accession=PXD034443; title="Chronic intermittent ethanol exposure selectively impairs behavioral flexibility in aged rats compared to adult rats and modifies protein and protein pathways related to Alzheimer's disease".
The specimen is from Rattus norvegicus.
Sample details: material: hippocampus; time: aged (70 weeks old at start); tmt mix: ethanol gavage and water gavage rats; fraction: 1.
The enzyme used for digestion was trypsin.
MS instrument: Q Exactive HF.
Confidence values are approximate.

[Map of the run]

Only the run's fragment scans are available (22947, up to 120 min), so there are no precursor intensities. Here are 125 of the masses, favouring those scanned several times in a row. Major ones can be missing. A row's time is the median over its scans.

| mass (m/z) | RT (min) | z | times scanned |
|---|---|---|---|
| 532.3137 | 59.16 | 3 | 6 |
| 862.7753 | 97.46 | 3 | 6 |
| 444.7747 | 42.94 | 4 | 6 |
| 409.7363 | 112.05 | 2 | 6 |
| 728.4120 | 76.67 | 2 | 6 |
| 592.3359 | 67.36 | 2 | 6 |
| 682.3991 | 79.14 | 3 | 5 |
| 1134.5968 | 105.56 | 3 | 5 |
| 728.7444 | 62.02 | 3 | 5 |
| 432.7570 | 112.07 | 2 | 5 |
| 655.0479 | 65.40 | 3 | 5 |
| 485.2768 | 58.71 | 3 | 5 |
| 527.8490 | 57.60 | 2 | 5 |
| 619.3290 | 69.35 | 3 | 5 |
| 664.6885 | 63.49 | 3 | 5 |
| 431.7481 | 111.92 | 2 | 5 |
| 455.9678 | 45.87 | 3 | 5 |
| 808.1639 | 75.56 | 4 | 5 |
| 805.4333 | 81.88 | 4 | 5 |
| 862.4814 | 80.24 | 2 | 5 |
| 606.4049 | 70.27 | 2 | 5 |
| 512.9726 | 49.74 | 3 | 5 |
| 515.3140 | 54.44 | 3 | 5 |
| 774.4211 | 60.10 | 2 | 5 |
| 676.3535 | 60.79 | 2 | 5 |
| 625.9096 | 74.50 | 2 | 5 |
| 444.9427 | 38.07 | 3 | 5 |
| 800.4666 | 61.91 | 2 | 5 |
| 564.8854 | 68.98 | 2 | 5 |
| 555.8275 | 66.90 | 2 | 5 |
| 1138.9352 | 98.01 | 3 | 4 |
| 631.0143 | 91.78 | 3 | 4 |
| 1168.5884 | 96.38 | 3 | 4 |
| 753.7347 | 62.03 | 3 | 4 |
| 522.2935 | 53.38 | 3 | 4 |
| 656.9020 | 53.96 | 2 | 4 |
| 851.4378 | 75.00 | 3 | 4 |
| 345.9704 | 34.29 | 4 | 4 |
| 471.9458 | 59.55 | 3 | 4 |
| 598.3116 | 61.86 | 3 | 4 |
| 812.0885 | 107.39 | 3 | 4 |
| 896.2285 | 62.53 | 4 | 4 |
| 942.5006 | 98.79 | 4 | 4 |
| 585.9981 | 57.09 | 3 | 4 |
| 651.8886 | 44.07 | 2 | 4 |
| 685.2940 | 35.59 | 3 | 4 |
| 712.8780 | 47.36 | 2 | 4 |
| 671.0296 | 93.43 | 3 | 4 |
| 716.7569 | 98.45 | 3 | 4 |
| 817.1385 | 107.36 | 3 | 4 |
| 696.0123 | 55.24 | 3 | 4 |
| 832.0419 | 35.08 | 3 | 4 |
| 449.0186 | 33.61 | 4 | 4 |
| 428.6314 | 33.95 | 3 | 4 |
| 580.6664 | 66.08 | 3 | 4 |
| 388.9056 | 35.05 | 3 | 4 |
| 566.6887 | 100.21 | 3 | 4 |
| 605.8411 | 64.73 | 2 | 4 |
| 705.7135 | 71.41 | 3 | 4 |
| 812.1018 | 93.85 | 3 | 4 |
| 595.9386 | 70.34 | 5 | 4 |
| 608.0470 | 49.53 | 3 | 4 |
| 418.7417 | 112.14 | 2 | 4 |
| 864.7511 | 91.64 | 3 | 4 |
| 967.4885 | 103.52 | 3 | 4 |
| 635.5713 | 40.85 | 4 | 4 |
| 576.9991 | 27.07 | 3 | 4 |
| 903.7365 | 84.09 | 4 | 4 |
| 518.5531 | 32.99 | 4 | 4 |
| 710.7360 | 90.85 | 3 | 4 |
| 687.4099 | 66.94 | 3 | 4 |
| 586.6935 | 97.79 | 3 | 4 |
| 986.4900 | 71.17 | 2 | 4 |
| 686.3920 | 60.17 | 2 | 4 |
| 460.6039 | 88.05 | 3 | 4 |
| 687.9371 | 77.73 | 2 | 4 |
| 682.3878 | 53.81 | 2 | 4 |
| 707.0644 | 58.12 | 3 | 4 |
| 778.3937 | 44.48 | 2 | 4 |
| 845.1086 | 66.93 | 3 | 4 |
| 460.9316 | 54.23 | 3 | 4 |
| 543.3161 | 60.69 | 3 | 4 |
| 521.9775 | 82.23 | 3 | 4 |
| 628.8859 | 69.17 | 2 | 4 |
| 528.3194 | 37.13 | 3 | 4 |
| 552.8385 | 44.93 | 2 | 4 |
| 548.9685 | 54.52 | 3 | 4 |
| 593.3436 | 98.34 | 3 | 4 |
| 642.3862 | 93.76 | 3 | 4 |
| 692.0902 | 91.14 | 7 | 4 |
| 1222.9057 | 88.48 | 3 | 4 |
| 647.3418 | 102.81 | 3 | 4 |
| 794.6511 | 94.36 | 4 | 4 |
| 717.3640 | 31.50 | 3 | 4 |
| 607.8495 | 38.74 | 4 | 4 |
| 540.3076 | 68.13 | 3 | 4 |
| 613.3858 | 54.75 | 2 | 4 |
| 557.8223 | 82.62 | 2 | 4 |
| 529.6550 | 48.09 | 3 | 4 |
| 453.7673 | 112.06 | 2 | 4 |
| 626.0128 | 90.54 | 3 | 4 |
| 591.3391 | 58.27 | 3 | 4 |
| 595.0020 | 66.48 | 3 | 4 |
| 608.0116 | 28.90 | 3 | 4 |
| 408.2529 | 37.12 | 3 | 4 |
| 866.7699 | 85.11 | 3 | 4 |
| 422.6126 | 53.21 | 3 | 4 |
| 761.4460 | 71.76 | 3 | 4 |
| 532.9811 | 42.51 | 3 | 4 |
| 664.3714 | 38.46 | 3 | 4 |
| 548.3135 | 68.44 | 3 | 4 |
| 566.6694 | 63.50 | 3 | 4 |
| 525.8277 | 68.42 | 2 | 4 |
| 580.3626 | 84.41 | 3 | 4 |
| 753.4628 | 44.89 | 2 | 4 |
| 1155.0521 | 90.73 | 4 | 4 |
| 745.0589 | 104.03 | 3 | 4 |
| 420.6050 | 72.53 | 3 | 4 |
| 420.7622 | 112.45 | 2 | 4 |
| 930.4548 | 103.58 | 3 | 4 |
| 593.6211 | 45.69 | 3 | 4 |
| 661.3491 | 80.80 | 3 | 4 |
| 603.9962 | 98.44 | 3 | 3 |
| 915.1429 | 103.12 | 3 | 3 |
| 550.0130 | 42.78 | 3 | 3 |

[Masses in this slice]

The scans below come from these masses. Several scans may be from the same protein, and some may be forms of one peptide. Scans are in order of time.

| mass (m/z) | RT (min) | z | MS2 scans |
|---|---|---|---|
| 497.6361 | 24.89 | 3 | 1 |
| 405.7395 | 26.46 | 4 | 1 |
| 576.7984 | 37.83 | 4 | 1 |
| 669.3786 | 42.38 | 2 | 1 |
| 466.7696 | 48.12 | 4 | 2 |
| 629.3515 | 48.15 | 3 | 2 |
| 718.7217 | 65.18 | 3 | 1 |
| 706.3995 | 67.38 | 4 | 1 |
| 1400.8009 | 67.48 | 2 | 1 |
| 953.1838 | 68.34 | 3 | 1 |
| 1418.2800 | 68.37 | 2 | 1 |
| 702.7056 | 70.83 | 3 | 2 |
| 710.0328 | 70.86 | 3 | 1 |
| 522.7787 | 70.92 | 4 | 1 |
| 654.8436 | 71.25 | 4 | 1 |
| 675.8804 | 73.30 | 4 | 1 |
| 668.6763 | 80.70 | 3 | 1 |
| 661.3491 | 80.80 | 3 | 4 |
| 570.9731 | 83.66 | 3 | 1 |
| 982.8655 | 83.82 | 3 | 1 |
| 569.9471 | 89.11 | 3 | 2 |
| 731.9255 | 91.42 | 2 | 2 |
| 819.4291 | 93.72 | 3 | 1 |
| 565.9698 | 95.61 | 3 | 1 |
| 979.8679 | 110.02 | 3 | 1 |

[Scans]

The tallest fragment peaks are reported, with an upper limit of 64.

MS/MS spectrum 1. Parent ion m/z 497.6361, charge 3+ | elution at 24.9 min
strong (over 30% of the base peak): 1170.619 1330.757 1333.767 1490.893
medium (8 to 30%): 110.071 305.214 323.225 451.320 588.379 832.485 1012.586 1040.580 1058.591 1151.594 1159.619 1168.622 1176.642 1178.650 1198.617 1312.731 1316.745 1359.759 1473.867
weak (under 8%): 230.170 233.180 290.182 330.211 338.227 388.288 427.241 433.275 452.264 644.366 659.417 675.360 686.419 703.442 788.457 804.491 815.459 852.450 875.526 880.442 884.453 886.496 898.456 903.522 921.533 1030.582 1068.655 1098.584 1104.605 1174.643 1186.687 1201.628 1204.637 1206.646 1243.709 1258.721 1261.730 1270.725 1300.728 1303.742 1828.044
What it could be:
- [TMTpro]-RLEEAHK[TMTpro] (very high, 99%)
Ion assignments: 451.320 y1 | 588.379 y2 | 659.417 y3 | 330.211 y3 2+ | 788.457 y4 | 1030.582 y6 | 703.442 b3 | 832.485 b4 | 903.522 b5 | 452.264 b5 2+ | 1040.580 b6 | 686.419 b3-NH3 | 815.459 b4-NH3 | 886.496 b5-NH3 | 804.491 a4 | 875.526 a5 | 1012.586 a6 | 1490.893 prec | 110.071 imm(H) | 305.214 whole tag

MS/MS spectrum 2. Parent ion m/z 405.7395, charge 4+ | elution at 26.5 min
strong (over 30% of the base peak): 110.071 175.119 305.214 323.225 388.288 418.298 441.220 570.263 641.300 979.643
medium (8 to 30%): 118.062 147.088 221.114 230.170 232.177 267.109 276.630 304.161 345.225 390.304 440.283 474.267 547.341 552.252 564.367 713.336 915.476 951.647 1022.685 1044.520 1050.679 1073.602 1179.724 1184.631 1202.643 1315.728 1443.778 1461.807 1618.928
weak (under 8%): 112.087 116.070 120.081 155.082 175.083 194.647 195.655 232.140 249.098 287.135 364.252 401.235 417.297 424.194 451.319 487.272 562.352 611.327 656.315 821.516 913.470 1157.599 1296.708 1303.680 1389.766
What it could be:
- [TMTpro]-LEK[TMTpro]AEHER (very high, 99%)
Ion assignments: 175.119 y1 | 304.161 y2 | 441.220 y3 | 221.114 y3 2+ | 570.263 y4 | 641.300 y5 | 1073.602 y6 | 1202.643 y7 | 418.298 b1 | 547.341 b2 | 979.643 b3 | 1050.679 b4 | 1179.724 b5 | 287.135 y2-NH3 | 424.194 y3-NH3 | 552.252 y4-H2O | 276.630 y4-H2O 2+ | 1184.631 y7-H2O | 390.304 a1 | 951.647 a3 | 1022.685 a4 | 401.235 prec-H2O 4+ | 249.098 internal-EH-H2O | 267.109 internal-EH | 562.352 internal-EK[TMTpro] | 110.071 imm(H) | 112.087 imm(R-NH3) | 305.214 whole tag

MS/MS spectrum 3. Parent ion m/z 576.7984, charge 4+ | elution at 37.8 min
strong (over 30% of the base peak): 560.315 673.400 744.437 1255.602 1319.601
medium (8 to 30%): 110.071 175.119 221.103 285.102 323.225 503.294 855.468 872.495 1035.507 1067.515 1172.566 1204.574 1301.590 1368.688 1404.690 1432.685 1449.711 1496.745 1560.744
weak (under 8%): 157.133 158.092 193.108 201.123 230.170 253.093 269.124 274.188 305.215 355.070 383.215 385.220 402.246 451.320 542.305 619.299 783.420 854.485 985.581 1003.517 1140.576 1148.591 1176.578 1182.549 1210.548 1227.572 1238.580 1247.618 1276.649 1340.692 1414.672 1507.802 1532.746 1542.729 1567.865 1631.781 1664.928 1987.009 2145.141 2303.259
What it could be:
- [TMTpro]-M[Oxidation]HTTFEHDIQALGTQVR (very high, 98%)
Ion assignments: 175.119 y1 | 274.188 y2 | 402.246 y3 | 503.294 y4 | 560.315 y5 | 673.400 y6 | 744.437 y7 | 872.495 y8 | 985.581 y9 | 1067.515 b6 | 1204.574 b7 | 1319.601 b8 | 1432.685 b9 | 1560.744 b10 | 1631.781 b11 | 158.092 y1-NH3 | 385.220 y3-NH3 | 542.305 y5-H2O | 854.485 y8-H2O | 855.468 y8-NH3 | 1496.745 y13-NH3 | 1003.517 b6-CH4SO | 1140.576 b7-CH4SO | 1255.602 b8-CH4SO | 1301.590 b8-H2O | 1368.688 b9-CH4SO | 1414.672 b9-H2O | 1542.729 b10-H2O | 1176.578 a7 | 1404.690 a9 | 1532.746 a10 | 253.093 internal-HD | 110.071 imm(H) | 305.215 whole tag

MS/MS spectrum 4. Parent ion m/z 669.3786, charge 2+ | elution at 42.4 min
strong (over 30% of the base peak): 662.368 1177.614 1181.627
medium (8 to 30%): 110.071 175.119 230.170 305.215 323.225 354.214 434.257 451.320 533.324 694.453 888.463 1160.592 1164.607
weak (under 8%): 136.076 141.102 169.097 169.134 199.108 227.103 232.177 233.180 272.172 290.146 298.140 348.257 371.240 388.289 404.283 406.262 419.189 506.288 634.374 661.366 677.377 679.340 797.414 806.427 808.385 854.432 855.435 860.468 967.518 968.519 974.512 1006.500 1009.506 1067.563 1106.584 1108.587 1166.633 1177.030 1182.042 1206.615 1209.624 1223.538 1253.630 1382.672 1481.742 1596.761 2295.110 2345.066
What it could be:
- [TMTpro]-SNYQGLPVR (moderate, 70%)
- something unlisted (very low, 30%)
Ion assignments: 175.119 y1 | 371.240 y3 | 506.288 b2 | 797.414 b4 | 854.432 b5 | 967.518 b6 | 354.214 y3-NH3 | 136.076 imm(Y) | 305.215 whole tag

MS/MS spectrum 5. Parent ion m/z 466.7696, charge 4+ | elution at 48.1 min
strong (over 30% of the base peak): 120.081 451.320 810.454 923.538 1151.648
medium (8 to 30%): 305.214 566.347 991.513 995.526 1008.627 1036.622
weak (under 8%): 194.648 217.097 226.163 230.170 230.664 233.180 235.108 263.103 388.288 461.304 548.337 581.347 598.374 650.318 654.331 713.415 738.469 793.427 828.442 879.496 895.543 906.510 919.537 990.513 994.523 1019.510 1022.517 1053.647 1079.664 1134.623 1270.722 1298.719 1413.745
What it could be:
- [TMTpro]-HRPDLIDFDK[TMTpro] (very high, 99%)
Ion assignments: 451.320 y1 | 226.163 y1 2+ | 566.347 y2 | 713.415 y3 | 828.442 y4 | 598.374 b2 | 810.454 b4 | 923.538 b5 | 1036.622 b6 | 1151.648 b7 | 1298.719 b8 | 1413.745 b9 | 548.337 y2-H2O | 581.347 b2-NH3 | 793.427 b4-NH3 | 906.510 b5-NH3 | 1134.623 b7-NH3 | 895.543 a5 | 1008.627 a6 | 1270.722 a8 | 235.108 internal-DF-CO | 263.103 internal-DF | 120.081 imm(F) | 305.214 whole tag

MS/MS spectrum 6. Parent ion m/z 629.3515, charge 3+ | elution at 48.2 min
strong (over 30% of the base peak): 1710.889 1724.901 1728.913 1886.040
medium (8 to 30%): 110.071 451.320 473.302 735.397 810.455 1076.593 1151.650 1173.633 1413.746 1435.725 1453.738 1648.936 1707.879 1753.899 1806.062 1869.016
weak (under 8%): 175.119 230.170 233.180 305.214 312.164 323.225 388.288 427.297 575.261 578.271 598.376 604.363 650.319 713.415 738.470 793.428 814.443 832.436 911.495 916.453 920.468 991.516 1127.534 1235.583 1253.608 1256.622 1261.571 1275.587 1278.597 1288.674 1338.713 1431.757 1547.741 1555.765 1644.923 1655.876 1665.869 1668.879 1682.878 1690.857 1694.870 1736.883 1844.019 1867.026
What it could be: no peptide assigned

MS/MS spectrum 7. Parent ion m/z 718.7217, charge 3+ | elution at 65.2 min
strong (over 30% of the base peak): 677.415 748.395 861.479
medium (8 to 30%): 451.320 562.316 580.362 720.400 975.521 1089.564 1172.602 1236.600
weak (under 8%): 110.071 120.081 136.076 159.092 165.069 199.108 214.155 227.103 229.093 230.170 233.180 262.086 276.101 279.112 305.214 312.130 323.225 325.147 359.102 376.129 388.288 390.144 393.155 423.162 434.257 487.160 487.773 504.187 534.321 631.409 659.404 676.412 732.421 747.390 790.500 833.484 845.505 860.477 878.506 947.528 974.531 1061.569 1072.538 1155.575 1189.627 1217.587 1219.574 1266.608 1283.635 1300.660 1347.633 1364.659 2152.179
What it could be:
- [TMTpro]-EQWLNNM[Oxidation]QIPEK[TMTpro] (very high, 99%)
Ion assignments: 451.320 y1 | 580.362 y2 | 677.415 y3 | 790.500 y4 | 434.257 b1 | 562.316 b2 | 748.395 b3 | 861.479 b4 | 975.521 b5 | 1089.564 b6 | 1236.600 b7 | 1364.659 b8 | 659.404 y3-H2O | 1072.538 b6-NH3 | 1172.602 b7-CH4SO | 1219.574 b7-NH3 | 1300.660 b8-CH4SO | 1347.633 b8-NH3 | 534.321 a2 | 720.400 a3 | 833.484 a4 | 947.528 a5 | 1061.569 a6 | 199.108 internal-PE-CO | 227.103 internal-PE | 229.093 internal-NN | 262.086 internal-NM[Oxidation] | 276.101 internal-M[Oxidation]Q | 376.129 internal-NNM[Oxidation] | 390.144 internal-NM[Oxidation]Q | 504.187 internal-NNM[Oxidation]Q | 159.092 imm(W) | 305.214 whole tag

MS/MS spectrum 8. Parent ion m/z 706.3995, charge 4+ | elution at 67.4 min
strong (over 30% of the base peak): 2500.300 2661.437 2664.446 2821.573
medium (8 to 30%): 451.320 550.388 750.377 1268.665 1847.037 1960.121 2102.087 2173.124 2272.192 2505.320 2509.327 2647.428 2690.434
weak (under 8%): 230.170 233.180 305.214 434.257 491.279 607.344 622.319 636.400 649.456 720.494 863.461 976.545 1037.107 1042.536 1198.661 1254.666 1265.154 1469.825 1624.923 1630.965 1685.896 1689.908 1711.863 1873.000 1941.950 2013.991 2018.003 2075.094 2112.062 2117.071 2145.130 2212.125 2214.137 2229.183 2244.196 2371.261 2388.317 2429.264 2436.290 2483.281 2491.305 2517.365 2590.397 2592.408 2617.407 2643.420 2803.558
What it could be:
- [TMTpro]-EGMQLISEK[TMTpro]PETEAVVK[TMTpro] plus a sodium ion in place of a proton (+21.982 Da), site not determined (high, 90%)
Ion assignments: 451.320 y1 | 550.388 y2 | 649.456 y3 | 720.494 y4 | 1198.661 y8 | 1630.965 y9 | 1847.037 y11 | 1960.121 y12 | 1037.107 y13 2+ | 434.257 b1 | 491.279 b2 | 622.319 b3 | 750.377 b4 | 863.461 b5 | 976.545 b6 | 1624.923 b9 | 1873.000 b11 | 305.214 whole tag

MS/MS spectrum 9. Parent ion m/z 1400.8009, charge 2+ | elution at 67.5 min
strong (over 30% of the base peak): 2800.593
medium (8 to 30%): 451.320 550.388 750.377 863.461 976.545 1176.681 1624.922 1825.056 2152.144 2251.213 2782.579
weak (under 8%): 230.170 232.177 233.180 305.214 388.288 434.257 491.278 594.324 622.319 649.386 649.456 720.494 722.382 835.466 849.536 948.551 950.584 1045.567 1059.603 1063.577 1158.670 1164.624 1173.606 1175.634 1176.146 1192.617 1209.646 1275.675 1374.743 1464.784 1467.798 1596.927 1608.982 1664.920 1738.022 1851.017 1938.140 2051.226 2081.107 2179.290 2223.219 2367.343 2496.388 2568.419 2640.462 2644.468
Compared with scan 8, the neutral mass is about 21.98 Da lighter. The peaks in common include that scan's b4, b5, b6, b9, y1, y2, y3 and y4. Moved by the same mass: scan 8's b11 to 1851.017, y8 to 1176.681, y9 to 1608.982, y11 to 1825.056, y12 to 1938.140.
What it could be:
- [TMTpro]-EGMQLISEK[TMTpro]PETEAVVK[TMTpro] (very high, 99%)
Ion assignments: 451.320 y1 | 550.388 y2 | 649.456 y3 | 720.494 y4 | 849.536 y5 | 950.584 y6 | 1176.681 y8 | 1608.982 y9 | 1738.022 y10 | 1825.056 y11 | 1938.140 y12 | 2051.226 y13 | 2179.290 y14 | 2367.343 y16 | 434.257 b1 | 491.278 b2 | 622.319 b3 | 750.377 b4 | 863.461 b5 | 976.545 b6 | 1063.577 b7 | 1192.617 b8 | 1624.922 b9 | 1851.017 b11 | 2081.107 b13 | 2152.144 b14 | 2251.213 b15 | 1175.634 b16 2+ | 1158.670 y8-H2O | 1045.567 b7-H2O | 594.324 a3 | 722.382 a4 | 835.466 a5 | 948.551 a6 | 1164.624 a8 | 1596.927 a9 | 2223.219 a15 | 2800.593 prec | 649.386 internal-SEK[TMTpro] | 305.214 whole tag | 1176.146 b16 2+ isotope

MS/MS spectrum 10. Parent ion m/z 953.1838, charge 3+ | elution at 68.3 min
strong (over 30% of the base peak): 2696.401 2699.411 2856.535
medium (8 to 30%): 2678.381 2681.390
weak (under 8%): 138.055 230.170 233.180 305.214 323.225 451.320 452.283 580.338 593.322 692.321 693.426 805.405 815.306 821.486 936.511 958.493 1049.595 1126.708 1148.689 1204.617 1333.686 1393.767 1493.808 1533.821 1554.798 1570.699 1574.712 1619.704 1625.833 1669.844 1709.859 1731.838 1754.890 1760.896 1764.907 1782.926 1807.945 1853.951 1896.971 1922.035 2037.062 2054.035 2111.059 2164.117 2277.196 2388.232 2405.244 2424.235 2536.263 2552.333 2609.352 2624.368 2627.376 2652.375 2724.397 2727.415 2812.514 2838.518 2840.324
What it could be:
- [TMTpro]-FQIQDISVETEDNK[TMTpro]EK[TMTpro], carrying a sodium ion in place of a proton (+21.982 Da) at an undetermined site (low, 40%)
- something unlisted (low, 60%)
Ion assignments: 451.320 y1 | 1126.708 y4 | 1493.808 y7 | 1922.035 y11 | 2037.062 y12 | 452.283 b1 | 580.338 b2 | 693.426 b3 | 821.486 b4 | 936.511 b5 | 1049.595 b6 | 1731.838 b12 | 2388.232 y15-H2O | 305.214 whole tag

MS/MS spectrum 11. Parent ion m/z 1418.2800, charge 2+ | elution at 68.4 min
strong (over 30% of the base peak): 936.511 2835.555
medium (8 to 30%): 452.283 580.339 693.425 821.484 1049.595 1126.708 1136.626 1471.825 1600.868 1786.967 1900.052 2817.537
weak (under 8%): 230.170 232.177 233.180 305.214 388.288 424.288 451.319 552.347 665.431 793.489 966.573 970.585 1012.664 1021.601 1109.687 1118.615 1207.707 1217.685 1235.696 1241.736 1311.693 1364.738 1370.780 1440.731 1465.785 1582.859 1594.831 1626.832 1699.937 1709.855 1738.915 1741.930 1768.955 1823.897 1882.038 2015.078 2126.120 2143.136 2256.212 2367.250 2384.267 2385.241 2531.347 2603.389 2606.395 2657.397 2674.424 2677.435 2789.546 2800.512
What it could be:
- [TMTpro]-FQIQDISVETEDNK[TMTpro]EK[TMTpro] (very high, 99%)
Ion assignments: 451.319 y1 | 1012.664 y3 | 1126.708 y4 | 1241.736 y5 | 1370.780 y6 | 1471.825 y7 | 1600.868 y8 | 1699.937 y9 | 1786.967 y10 | 1900.052 y11 | 2015.078 y12 | 2143.136 y13 | 2384.267 y15 | 452.283 b1 | 580.339 b2 | 693.425 b3 | 821.484 b4 | 936.511 b5 | 1049.595 b6 | 1136.626 b7 | 1235.696 b8 | 1364.738 b9 | 1465.785 b10 | 1594.831 b11 | 1709.855 b12 | 1823.897 b13 | 2256.212 b14 | 2385.241 b15 | 1109.687 y4-NH3 | 1582.859 y8-H2O | 1768.955 y10-H2O | 1882.038 y11-H2O | 2126.120 y13-NH3 | 1118.615 b7-H2O | 1217.685 b8-H2O | 2367.250 b15-H2O | 424.288 a1 | 552.347 a2 | 665.431 a3 | 793.489 a4 | 1021.601 a6 | 1207.707 a8 | 2835.555 prec | 305.214 whole tag

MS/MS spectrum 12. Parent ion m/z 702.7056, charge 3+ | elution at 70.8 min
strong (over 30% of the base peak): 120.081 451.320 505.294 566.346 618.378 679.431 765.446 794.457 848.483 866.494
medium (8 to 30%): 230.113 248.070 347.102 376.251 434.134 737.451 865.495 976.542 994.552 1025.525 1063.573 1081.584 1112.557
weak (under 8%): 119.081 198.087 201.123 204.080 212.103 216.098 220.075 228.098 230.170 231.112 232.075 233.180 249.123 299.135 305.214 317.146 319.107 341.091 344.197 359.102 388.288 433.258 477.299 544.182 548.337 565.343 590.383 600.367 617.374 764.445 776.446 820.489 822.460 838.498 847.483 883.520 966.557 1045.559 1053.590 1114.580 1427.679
What it could be:
- [TMTpro]-AELFTQSC[Carbamidomethyl]ADLDK[TMTpro] (very high, 99%)
Ion assignments: 451.320 y1 | 566.346 y2 | 679.431 y3 | 794.457 y4 | 865.495 y5 | 1025.525 y6 | 1112.557 y7 | 376.251 b1 | 505.294 b2 | 618.378 b3 | 765.446 b4 | 866.494 b5 | 994.552 b6 | 1081.584 b7 | 1427.679 b10 | 548.337 y2-H2O | 776.446 y4-H2O | 847.483 y5-H2O | 600.367 b3-H2O | 848.483 b5-H2O | 976.542 b6-H2O | 1063.573 b7-H2O | 477.299 a2 | 590.383 a3 | 737.451 a4 | 838.498 a5 | 966.557 a6 | 1053.590 a7 | 198.087 internal-QS-H2O | 204.080 internal-C[Carbamidomethyl]A-CO | 212.103 internal-TQ-H2O | 216.098 internal-QS | 220.075 internal-SC[Carbamidomethyl]-CO | 230.113 internal-TQ | 231.112 internal-FT-H2O | 232.075 internal-C[Carbamidomethyl]A | 248.070 internal-SC[Carbamidomethyl] | 249.123 internal-FT | 299.135 internal-TQS-H2O | 317.146 internal-TQS | 319.107 internal-SC[Carbamidomethyl]A | 347.102 internal-C[Carbamidomethyl]AD | 434.134 internal-SC[Carbamidomethyl]AD | 120.081 imm(F) | 305.214 whole tag

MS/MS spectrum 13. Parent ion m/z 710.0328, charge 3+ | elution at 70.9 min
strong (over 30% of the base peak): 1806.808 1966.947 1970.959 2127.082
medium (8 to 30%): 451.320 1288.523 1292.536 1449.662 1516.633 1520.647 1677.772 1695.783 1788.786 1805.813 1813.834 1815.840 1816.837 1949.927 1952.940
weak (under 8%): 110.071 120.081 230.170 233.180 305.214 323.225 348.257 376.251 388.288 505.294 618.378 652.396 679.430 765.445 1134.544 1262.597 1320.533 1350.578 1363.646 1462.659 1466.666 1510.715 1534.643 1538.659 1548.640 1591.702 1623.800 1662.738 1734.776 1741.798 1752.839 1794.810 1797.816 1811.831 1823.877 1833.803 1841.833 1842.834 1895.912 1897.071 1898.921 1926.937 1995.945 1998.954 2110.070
What it could be:
- [TMTpro]-AELFTQSC[Carbamidomethyl]ADLDK[TMTpro] and a sodium ion in place of a proton (+21.982 Da), position not fixed by the fragments (low, 40%)
- something unlisted (low, 60%)
Ion assignments: 451.320 y1 | 679.430 y3 | 1134.544 y7 | 1262.597 y8 | 1363.646 y9 | 1510.715 y10 | 1623.800 y11 | 1752.839 y12 | 376.251 b1 | 505.294 b2 | 618.378 b3 | 765.445 b4 | 1449.662 b10 | 1677.772 b12 | 348.257 a1 | 120.081 imm(F) | 305.214 whole tag

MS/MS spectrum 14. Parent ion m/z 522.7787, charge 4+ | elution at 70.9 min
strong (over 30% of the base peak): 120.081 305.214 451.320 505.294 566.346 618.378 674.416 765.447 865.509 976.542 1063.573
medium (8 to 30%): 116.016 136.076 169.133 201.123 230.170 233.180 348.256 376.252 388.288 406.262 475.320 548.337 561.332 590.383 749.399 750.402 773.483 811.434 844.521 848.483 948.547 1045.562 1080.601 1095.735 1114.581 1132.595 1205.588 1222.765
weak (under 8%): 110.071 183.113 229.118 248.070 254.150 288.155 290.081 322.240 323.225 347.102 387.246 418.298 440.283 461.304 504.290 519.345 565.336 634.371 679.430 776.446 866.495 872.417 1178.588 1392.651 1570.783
Compared with scan 12, the neutral mass is about 18.01 Da lighter. The peaks in common include scan 12's b1, b2, b3, b4, b5, y1, y2 and y3. Shifted by that mass: scan 12's b7 to 1063.573.
What it could be:
- [TMTpro]-AELFTQS[Dehydrated]C[Carbamidomethyl]ADLDK[TMTpro] (moderate, 65%)
- [TMTpro]-AELFTQSC[Carbamidomethyl]AD[Dehydrated]LDK[TMTpro] (very low, 10%)
- [TMTpro]-AELFT[Dehydrated]QSC[Carbamidomethyl]ADLDK[TMTpro] (very low, 10%)
- something unlisted (very low, 15%)
Ion assignments, assuming the first: 451.320 y1 | 566.346 y2 | 679.430 y3 | 376.252 b1 | 505.294 b2 | 618.378 b3 | 765.447 b4 | 866.495 b5 | 1063.573 b7 | 548.337 y2-H2O | 776.446 y4-H2O | 848.483 b5-H2O | 976.542 b6-H2O | 1045.562 b7-H2O | 1205.588 b8-H2O | 1392.651 b10-NH3 | 348.256 a1 | 590.383 a3 | 201.123 internal-DL-CO | 229.118 internal-DL | 347.102 internal-C[Carbamidomethyl]AD | 120.081 imm(F) | 305.214 whole tag

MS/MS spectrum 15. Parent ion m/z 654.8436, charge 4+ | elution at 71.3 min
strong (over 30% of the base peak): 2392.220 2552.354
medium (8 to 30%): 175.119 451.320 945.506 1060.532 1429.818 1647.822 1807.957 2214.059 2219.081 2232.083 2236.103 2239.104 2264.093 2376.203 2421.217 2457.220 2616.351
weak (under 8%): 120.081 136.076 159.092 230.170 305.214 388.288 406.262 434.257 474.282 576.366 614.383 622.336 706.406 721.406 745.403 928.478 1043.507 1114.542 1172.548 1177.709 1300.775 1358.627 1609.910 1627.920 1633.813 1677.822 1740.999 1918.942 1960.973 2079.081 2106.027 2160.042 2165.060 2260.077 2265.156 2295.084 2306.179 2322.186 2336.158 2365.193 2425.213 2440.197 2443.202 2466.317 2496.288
What it could be:
- [TMTpro]-EM[Oxidation]IDK[TMTpro]WEDRWEWLR (high, 90%)
Ion assignments: 175.119 y1 | 474.282 y3 | 945.506 y6 | 1060.532 y7 | 1807.957 y10 | 434.257 b1 | 928.478 y6-NH3 | 1043.507 y7-NH3 | 1172.548 y8-NH3 | 1358.627 y9-NH3 | 745.403 b4-CH4SO | 1177.709 b5-CH4SO | 2079.081 b11-CH4SO | 2265.156 b12-CH4SO | 2425.213 b13-NH3 | 406.262 a1 | 2616.351 prec | 159.092 imm(W) | 305.214 whole tag

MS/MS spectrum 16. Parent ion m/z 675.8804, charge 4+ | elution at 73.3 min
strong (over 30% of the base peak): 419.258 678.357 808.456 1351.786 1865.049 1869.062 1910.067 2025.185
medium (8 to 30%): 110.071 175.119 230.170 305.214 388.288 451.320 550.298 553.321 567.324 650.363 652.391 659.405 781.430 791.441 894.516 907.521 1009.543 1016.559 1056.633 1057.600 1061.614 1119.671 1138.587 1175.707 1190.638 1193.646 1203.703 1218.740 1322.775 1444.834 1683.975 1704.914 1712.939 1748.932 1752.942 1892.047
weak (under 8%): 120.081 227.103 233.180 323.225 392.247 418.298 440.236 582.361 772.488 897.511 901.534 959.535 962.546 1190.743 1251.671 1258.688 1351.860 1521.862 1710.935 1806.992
What it could be:
- [TMTpro]-NMQIPEK[TMTpro]LEDLEVIQHR (very high, 99%)
Ion assignments: 175.119 y1 | 440.236 y3 | 553.321 y4 | 652.391 y5 | 781.430 y6 | 894.516 y7 | 1009.543 y8 | 1138.587 y9 | 1251.671 y10 | 1683.975 y11 | 1910.067 y13 | 419.258 b1 | 550.298 b2 | 678.357 b3 | 791.441 b4 | 1806.992 b10 | 1892.047 y13-H2O | 1016.559 b12-NH3 2+ | 650.363 a3 | 659.405 internal-PEK[TMTpro] | 772.488 internal-IPEK[TMTpro] | 901.534 internal-PEK[TMTpro]LE | 110.071 imm(H) | 305.214 whole tag

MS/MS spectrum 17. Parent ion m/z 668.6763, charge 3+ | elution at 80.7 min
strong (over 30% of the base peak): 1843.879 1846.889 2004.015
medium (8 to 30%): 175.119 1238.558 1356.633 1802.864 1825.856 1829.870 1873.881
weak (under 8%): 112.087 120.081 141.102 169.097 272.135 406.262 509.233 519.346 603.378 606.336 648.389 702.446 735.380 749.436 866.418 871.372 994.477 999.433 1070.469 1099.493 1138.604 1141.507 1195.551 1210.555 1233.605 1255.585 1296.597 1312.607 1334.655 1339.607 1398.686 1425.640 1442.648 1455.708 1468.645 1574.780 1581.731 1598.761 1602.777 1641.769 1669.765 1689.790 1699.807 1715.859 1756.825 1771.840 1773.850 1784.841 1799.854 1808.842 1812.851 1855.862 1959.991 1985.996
What it could be: no peptide assigned

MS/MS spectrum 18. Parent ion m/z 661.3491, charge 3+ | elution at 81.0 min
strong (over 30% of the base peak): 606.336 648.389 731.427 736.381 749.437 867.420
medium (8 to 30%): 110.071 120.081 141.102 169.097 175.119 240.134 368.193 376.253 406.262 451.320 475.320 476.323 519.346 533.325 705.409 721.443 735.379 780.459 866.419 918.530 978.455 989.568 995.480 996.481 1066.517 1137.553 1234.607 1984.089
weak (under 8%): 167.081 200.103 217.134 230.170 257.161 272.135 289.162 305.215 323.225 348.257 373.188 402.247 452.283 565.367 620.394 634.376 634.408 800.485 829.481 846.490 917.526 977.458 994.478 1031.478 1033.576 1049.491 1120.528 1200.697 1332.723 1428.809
What it could be:
- [TMTpro]-TLETPAAQMEGFLNR (very high, 99%)
Ion assignments: 175.119 y1 | 289.162 y2 | 402.247 y3 | 606.336 y5 | 735.379 y6 | 368.193 y6 2+ | 866.419 y7 | 994.478 y8 | 406.262 b1 | 519.346 b2 | 648.389 b3 | 749.437 b4 | 846.490 b5 | 917.526 b6 | 272.135 y2-NH3 | 977.458 y8-NH3 | 731.427 b4-H2O | 620.394 a3 | 721.443 a4 | 141.102 internal-PA-CO | 169.097 internal-PA | 200.103 internal-AQ | 240.134 internal-PAA | 120.081 imm(F) | 305.215 whole tag

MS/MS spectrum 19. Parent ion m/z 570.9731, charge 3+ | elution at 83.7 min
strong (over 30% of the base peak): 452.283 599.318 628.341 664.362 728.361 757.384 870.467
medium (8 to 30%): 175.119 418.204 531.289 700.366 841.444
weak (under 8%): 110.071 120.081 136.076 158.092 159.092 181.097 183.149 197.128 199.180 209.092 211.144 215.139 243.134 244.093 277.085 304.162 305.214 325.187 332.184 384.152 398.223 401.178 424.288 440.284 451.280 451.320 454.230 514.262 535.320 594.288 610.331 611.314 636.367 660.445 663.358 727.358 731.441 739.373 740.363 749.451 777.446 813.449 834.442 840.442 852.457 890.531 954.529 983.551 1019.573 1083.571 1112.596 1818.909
What it could be:
- [TMTpro]-FM[Oxidation]ELLEPLNER (very high, 99%)
Ion assignments: 175.119 y1 | 304.162 y2 | 418.204 y3 | 531.289 y4 | 628.341 y5 | 757.384 y6 | 870.467 y7 | 983.551 y8 | 1112.596 y9 | 452.283 b1 | 599.318 b2 | 728.361 b3 | 841.444 b4 | 954.529 b5 | 1083.571 b6 | 158.092 y1-NH3 | 401.178 y3-NH3 | 514.262 y4-NH3 | 610.331 y5-H2O | 611.314 y5-NH3 | 739.373 y6-H2O | 740.363 y6-NH3 | 852.457 y7-H2O | 535.320 b2-CH4SO | 664.362 b3-CH4SO | 777.446 b4-CH4SO | 890.531 b5-CH4SO | 1019.573 b6-CH4SO | 424.288 a1 | 700.366 a3 | 813.449 a4 | 183.149 internal-PL-CO | 211.144 internal-PL | 215.139 internal-EL-CO | 243.134 internal-EL | 244.093 internal-NE | 277.085 internal-M[Oxidation]E | 325.187 internal-PLN | 454.230 internal-EPLN | 120.081 imm(F) | 305.214 whole tag

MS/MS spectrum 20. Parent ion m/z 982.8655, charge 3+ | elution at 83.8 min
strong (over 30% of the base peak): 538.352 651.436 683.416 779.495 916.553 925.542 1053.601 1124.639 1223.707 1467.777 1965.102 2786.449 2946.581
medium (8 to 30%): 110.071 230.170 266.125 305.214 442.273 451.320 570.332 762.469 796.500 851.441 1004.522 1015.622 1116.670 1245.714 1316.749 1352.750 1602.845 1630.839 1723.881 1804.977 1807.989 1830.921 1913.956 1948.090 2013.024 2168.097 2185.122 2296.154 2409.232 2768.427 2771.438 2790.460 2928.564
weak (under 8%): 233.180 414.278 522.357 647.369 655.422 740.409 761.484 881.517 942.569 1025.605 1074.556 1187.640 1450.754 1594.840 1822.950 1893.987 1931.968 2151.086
What it could be:
- [TMTpro]-HQILEQAVEDYAETVHQLSK[TMTpro] (very high, 99%)
Ion assignments: 451.320 y1 | 538.352 y2 | 651.436 y3 | 779.495 y4 | 916.553 y5 | 1015.622 y6 | 1116.670 y7 | 1245.714 y8 | 1316.749 y9 | 740.409 y10 2+ | 1594.840 y11 | 1723.881 y12 | 1822.950 y13 | 1893.987 y14 | 2151.086 y16 | 442.273 b1 | 570.332 b2 | 683.416 b3 | 796.500 b4 | 925.542 b5 | 1053.601 b6 | 1124.639 b7 | 1223.707 b8 | 1352.750 b9 | 1467.777 b10 | 1630.839 b11 | 851.441 b12 2+ | 1830.921 b13 | 1931.968 b14 | 2168.097 b16 | 2296.154 b17 | 2409.232 b18 | 761.484 y4-H2O | 762.469 y4-NH3 | 1450.754 b10-NH3 | 1913.956 b14-H2O | 2013.024 b15-H2O | 414.278 a1 | 655.422 a3 | 1025.605 a6 | 1602.845 a11 | 2946.581 prec | 266.125 internal-HQ | 110.071 imm(H) | 305.214 whole tag

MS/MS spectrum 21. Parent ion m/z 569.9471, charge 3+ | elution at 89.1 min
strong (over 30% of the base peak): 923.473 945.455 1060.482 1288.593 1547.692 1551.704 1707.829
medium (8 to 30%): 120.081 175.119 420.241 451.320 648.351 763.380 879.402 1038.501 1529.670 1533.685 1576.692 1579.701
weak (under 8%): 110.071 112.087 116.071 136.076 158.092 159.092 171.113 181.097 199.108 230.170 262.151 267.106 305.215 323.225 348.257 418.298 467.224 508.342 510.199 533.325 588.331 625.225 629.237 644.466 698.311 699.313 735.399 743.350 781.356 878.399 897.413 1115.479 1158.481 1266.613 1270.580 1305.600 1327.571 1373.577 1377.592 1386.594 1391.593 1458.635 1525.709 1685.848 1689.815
What it could be: no peptide assigned

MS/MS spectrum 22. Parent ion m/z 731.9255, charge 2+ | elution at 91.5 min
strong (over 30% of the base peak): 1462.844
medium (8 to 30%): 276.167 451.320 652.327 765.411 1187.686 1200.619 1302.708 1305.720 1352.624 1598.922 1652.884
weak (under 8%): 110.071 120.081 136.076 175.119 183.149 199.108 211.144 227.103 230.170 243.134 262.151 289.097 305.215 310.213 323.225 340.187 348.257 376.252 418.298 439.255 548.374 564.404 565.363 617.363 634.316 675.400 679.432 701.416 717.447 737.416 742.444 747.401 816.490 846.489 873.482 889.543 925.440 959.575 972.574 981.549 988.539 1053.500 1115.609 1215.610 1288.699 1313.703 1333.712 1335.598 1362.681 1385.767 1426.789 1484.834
What it could be:
- [TMTpro]-ADLLELIDTR (low, 45%)
- [TMTpro]-ADLLELLDTR (low, 45%)
Ion assignments, assuming the first: 175.119 y1 | 276.167 y2 | 617.363 y5 | 972.574 y8 | 376.252 b1 | 717.447 b4 | 846.489 b5 | 959.575 b6 | 1187.686 b8 | 348.257 a1 | 1462.844 prec | 305.215 whole tag

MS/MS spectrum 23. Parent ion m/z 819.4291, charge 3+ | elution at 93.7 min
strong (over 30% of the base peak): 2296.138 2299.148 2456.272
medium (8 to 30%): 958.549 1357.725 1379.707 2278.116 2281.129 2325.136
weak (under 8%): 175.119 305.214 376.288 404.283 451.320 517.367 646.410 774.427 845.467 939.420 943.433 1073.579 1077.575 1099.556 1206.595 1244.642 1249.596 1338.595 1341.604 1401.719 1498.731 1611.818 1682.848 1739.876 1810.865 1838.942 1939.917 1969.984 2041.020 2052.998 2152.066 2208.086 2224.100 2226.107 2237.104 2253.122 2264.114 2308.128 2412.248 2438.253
What it could be:
- [TMTpro]-VIESTQDLGNDLAGVMALQR plus a sodium ion in place of a proton (+21.982 Da), site not determined (high, 90%)
Ion assignments: 175.119 y1 | 774.427 y7 | 845.467 y8 | 958.549 y9 | 1073.579 y10 | 1244.642 y12 | 1357.725 y13 | 1810.865 y17 | 1939.917 y18 | 2052.998 y19 | 404.283 b1 | 517.367 b2 | 646.410 b3 | 1099.556 b7 | 1498.731 b11 | 1611.818 b12 | 1682.848 b13 | 1739.876 b14 | 1838.942 b15 | 1969.984 b16 | 2041.020 b17 | 376.288 a1 | 2456.272 prec | 305.214 whole tag

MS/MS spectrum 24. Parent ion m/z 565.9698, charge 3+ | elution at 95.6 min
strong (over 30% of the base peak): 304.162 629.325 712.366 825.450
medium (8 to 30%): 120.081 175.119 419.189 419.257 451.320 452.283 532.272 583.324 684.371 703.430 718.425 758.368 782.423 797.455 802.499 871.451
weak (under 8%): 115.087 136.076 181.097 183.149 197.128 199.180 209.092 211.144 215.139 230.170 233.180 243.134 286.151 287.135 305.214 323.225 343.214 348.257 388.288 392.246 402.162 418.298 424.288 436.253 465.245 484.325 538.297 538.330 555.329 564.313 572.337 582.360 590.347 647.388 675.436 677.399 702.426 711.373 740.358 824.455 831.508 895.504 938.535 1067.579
Compared with scan 19, the neutral mass is about 15.01 Da lighter. Recurring here: scan 19's b1, y1 and y2.
What it could be:
- [TMTpro]-FMELLEPLN[Deamidated]ER (very high, 99%)
Ion assignments: 175.119 y1 | 304.162 y2 | 419.189 y3 | 532.272 y4 | 629.325 y5 | 758.368 y6 | 871.451 y7 | 452.283 b1 | 583.324 b2 | 712.366 b3 | 825.450 b4 | 938.535 b5 | 1067.579 b6 | 286.151 y2-H2O | 287.135 y2-NH3 | 402.162 y3-NH3 | 740.358 y6-H2O | 424.288 a1 | 555.329 a2 | 684.371 a3 | 797.455 a4 | 183.149 internal-PL-CO | 211.144 internal-PL | 215.139 internal-EL-CO | 243.134 internal-EL | 120.081 imm(F) | 305.214 whole tag

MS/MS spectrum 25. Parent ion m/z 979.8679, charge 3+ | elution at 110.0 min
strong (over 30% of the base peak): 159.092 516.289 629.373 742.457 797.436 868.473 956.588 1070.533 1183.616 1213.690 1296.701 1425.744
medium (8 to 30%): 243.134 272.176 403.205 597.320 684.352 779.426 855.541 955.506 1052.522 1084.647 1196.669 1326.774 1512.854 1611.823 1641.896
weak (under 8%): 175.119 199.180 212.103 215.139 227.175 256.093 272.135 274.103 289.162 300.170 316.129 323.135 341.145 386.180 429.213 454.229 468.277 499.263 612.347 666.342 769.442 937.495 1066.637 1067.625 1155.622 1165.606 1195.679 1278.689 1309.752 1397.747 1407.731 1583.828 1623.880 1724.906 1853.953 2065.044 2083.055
What it could be:
- [TMTpro]-YESLASDLLEWIEQTIIILNNR (very high, 99%)
Ion assignments: 175.119 y1 | 289.162 y2 | 403.205 y3 | 516.289 y4 | 629.373 y5 | 742.457 y6 | 855.541 y7 | 956.588 y8 | 1084.647 y9 | 1213.690 y10 | 1326.774 y11 | 1512.854 y12 | 1641.896 y13 | 468.277 b1 | 597.320 b2 | 684.352 b3 | 797.436 b4 | 868.473 b5 | 955.506 b6 | 1070.533 b7 | 1183.616 b8 | 1296.701 b9 | 1425.744 b10 | 1611.823 b11 | 1724.906 b12 | 1853.953 b13 | 2083.055 b15 | 272.135 y2-NH3 | 386.180 y3-NH3 | 499.263 y4-NH3 | 612.347 y5-NH3 | 1066.637 y9-H2O | 1067.625 y9-NH3 | 1195.679 y10-H2O | 1196.669 y10-NH3 | 1309.752 y11-NH3 | 1623.880 y13-H2O | 666.342 b3-H2O | 779.426 b4-H2O | 937.495 b6-H2O | 1052.522 b7-H2O | 1165.606 b8-H2O | 1278.689 b9-H2O | 1407.731 b10-H2O | 2065.044 b15-H2O | 769.442 a4 | 1155.622 a8 | 1397.747 a10 | 1583.828 a11 | 199.180 internal-LL-CO | 215.139 internal-TI | 227.175 internal-LL | 243.134 internal-LE | 256.093 internal-ASD-H2O | 272.176 internal-WI-CO | 274.103 internal-ASD | 300.170 internal-WI | 316.129 internal-EW | 429.213 internal-LEW | 159.092 imm(W)

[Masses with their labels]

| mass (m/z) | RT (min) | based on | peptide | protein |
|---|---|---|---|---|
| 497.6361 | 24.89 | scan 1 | [TMTpro]-RLEEAHK[TMTpro] | Sptbn1 |
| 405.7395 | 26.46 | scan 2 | [TMTpro]-LEK[TMTpro]AEHER | Sptbn1 |
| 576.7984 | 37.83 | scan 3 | [TMTpro]-M[Oxidation]HTTFEHDIQALGTQVR | Sptbn1 |
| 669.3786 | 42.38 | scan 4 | [TMTpro]-SNYQGLPVR (uncertain) | Srpk2, if the peptide is right |
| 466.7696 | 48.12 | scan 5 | [TMTpro]-HRPDLIDFDK[TMTpro] | Sptbn1 |
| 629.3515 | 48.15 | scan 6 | not assigned | - |
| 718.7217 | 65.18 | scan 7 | [TMTpro]-EQWLNNM[Oxidation]QIPEK[TMTpro] | Sptbn1 |
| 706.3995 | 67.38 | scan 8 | [TMTpro]-EGMQLISEK[TMTpro]PETEAVVK[TMTpro] plus a sodium ion in place of a proton (+21.982 Da), site not determined | Sptbn1 |
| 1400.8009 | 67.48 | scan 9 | [TMTpro]-EGMQLISEK[TMTpro]PETEAVVK[TMTpro] | Sptbn1 |
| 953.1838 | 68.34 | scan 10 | [TMTpro]-FQIQDISVETEDNK[TMTpro]EK[TMTpro] with a sodium ion in place of a proton (+21.982 Da) (unlocalised) (only a guess) | Sptbn1, if the peptide is right |
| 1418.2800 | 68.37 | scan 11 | [TMTpro]-FQIQDISVETEDNK[TMTpro]EK[TMTpro] | Sptbn1 |
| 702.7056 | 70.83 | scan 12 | [TMTpro]-AELFTQSC[Carbamidomethyl]ADLDK[TMTpro] | Sptbn1 |
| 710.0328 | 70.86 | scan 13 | [TMTpro]-AELFTQSC[Carbamidomethyl]ADLDK[TMTpro] and a sodium ion in place of a proton (+21.982 Da), position not fixed by the fragments (only a guess) | Sptbn1, if the peptide is right |
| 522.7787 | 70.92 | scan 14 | [TMTpro]-AELFTQS[Dehydrated]C[Carbamidomethyl]ADLDK[TMTpro] (site uncertain) | Sptbn1 |
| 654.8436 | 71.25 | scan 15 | [TMTpro]-EM[Oxidation]IDK[TMTpro]WEDRWEWLR | Sptbn1 |
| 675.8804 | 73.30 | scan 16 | [TMTpro]-NMQIPEK[TMTpro]LEDLEVIQHR | Sptbn1 |
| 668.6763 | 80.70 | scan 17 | not assigned | - |
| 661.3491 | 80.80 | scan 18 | [TMTpro]-TLETPAAQMEGFLNR | Sptbn1 |
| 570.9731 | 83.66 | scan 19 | [TMTpro]-FM[Oxidation]ELLEPLNER | Sptbn1 |
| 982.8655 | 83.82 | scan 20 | [TMTpro]-HQILEQAVEDYAETVHQLSK[TMTpro] | Sptbn1 |
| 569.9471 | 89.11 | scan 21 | not assigned | - |
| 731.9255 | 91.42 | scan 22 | [TMTpro]-ADLLELIDTR (I or L uncertain) | Sptbn1 |
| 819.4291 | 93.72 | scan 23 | [TMTpro]-VIESTQDLGNDLAGVMALQR plus a sodium ion in place of a proton (+21.982 Da), site not determined | Sptbn1 |
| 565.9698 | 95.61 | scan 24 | [TMTpro]-FMELLEPLN[Deamidated]ER | Sptbn1 |
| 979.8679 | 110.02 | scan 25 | [TMTpro]-YESLASDLLEWIEQTIIILNNR | Sptbn1 |

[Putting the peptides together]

- Scans 1, 2, 3, 5, 7, 8, 9, 11, 12, 14, 15, 16, 18, 19, 20, 22, 23, 24 and 25: 16 peptides of Spectrin beta chain (Sptbn1, A6JQC5). These scans cover residues 157-172, 215-224, 307-328, 399-406, 869-890, 977-996, 1336-1352, 1382-1394, 1467-1477, 1587-1593, 1634-1653, 1788-1797, 1845-1861, 2001-2014 and 2191-2205 of its 2363 residues. Scans 10 and 13 may belong here too.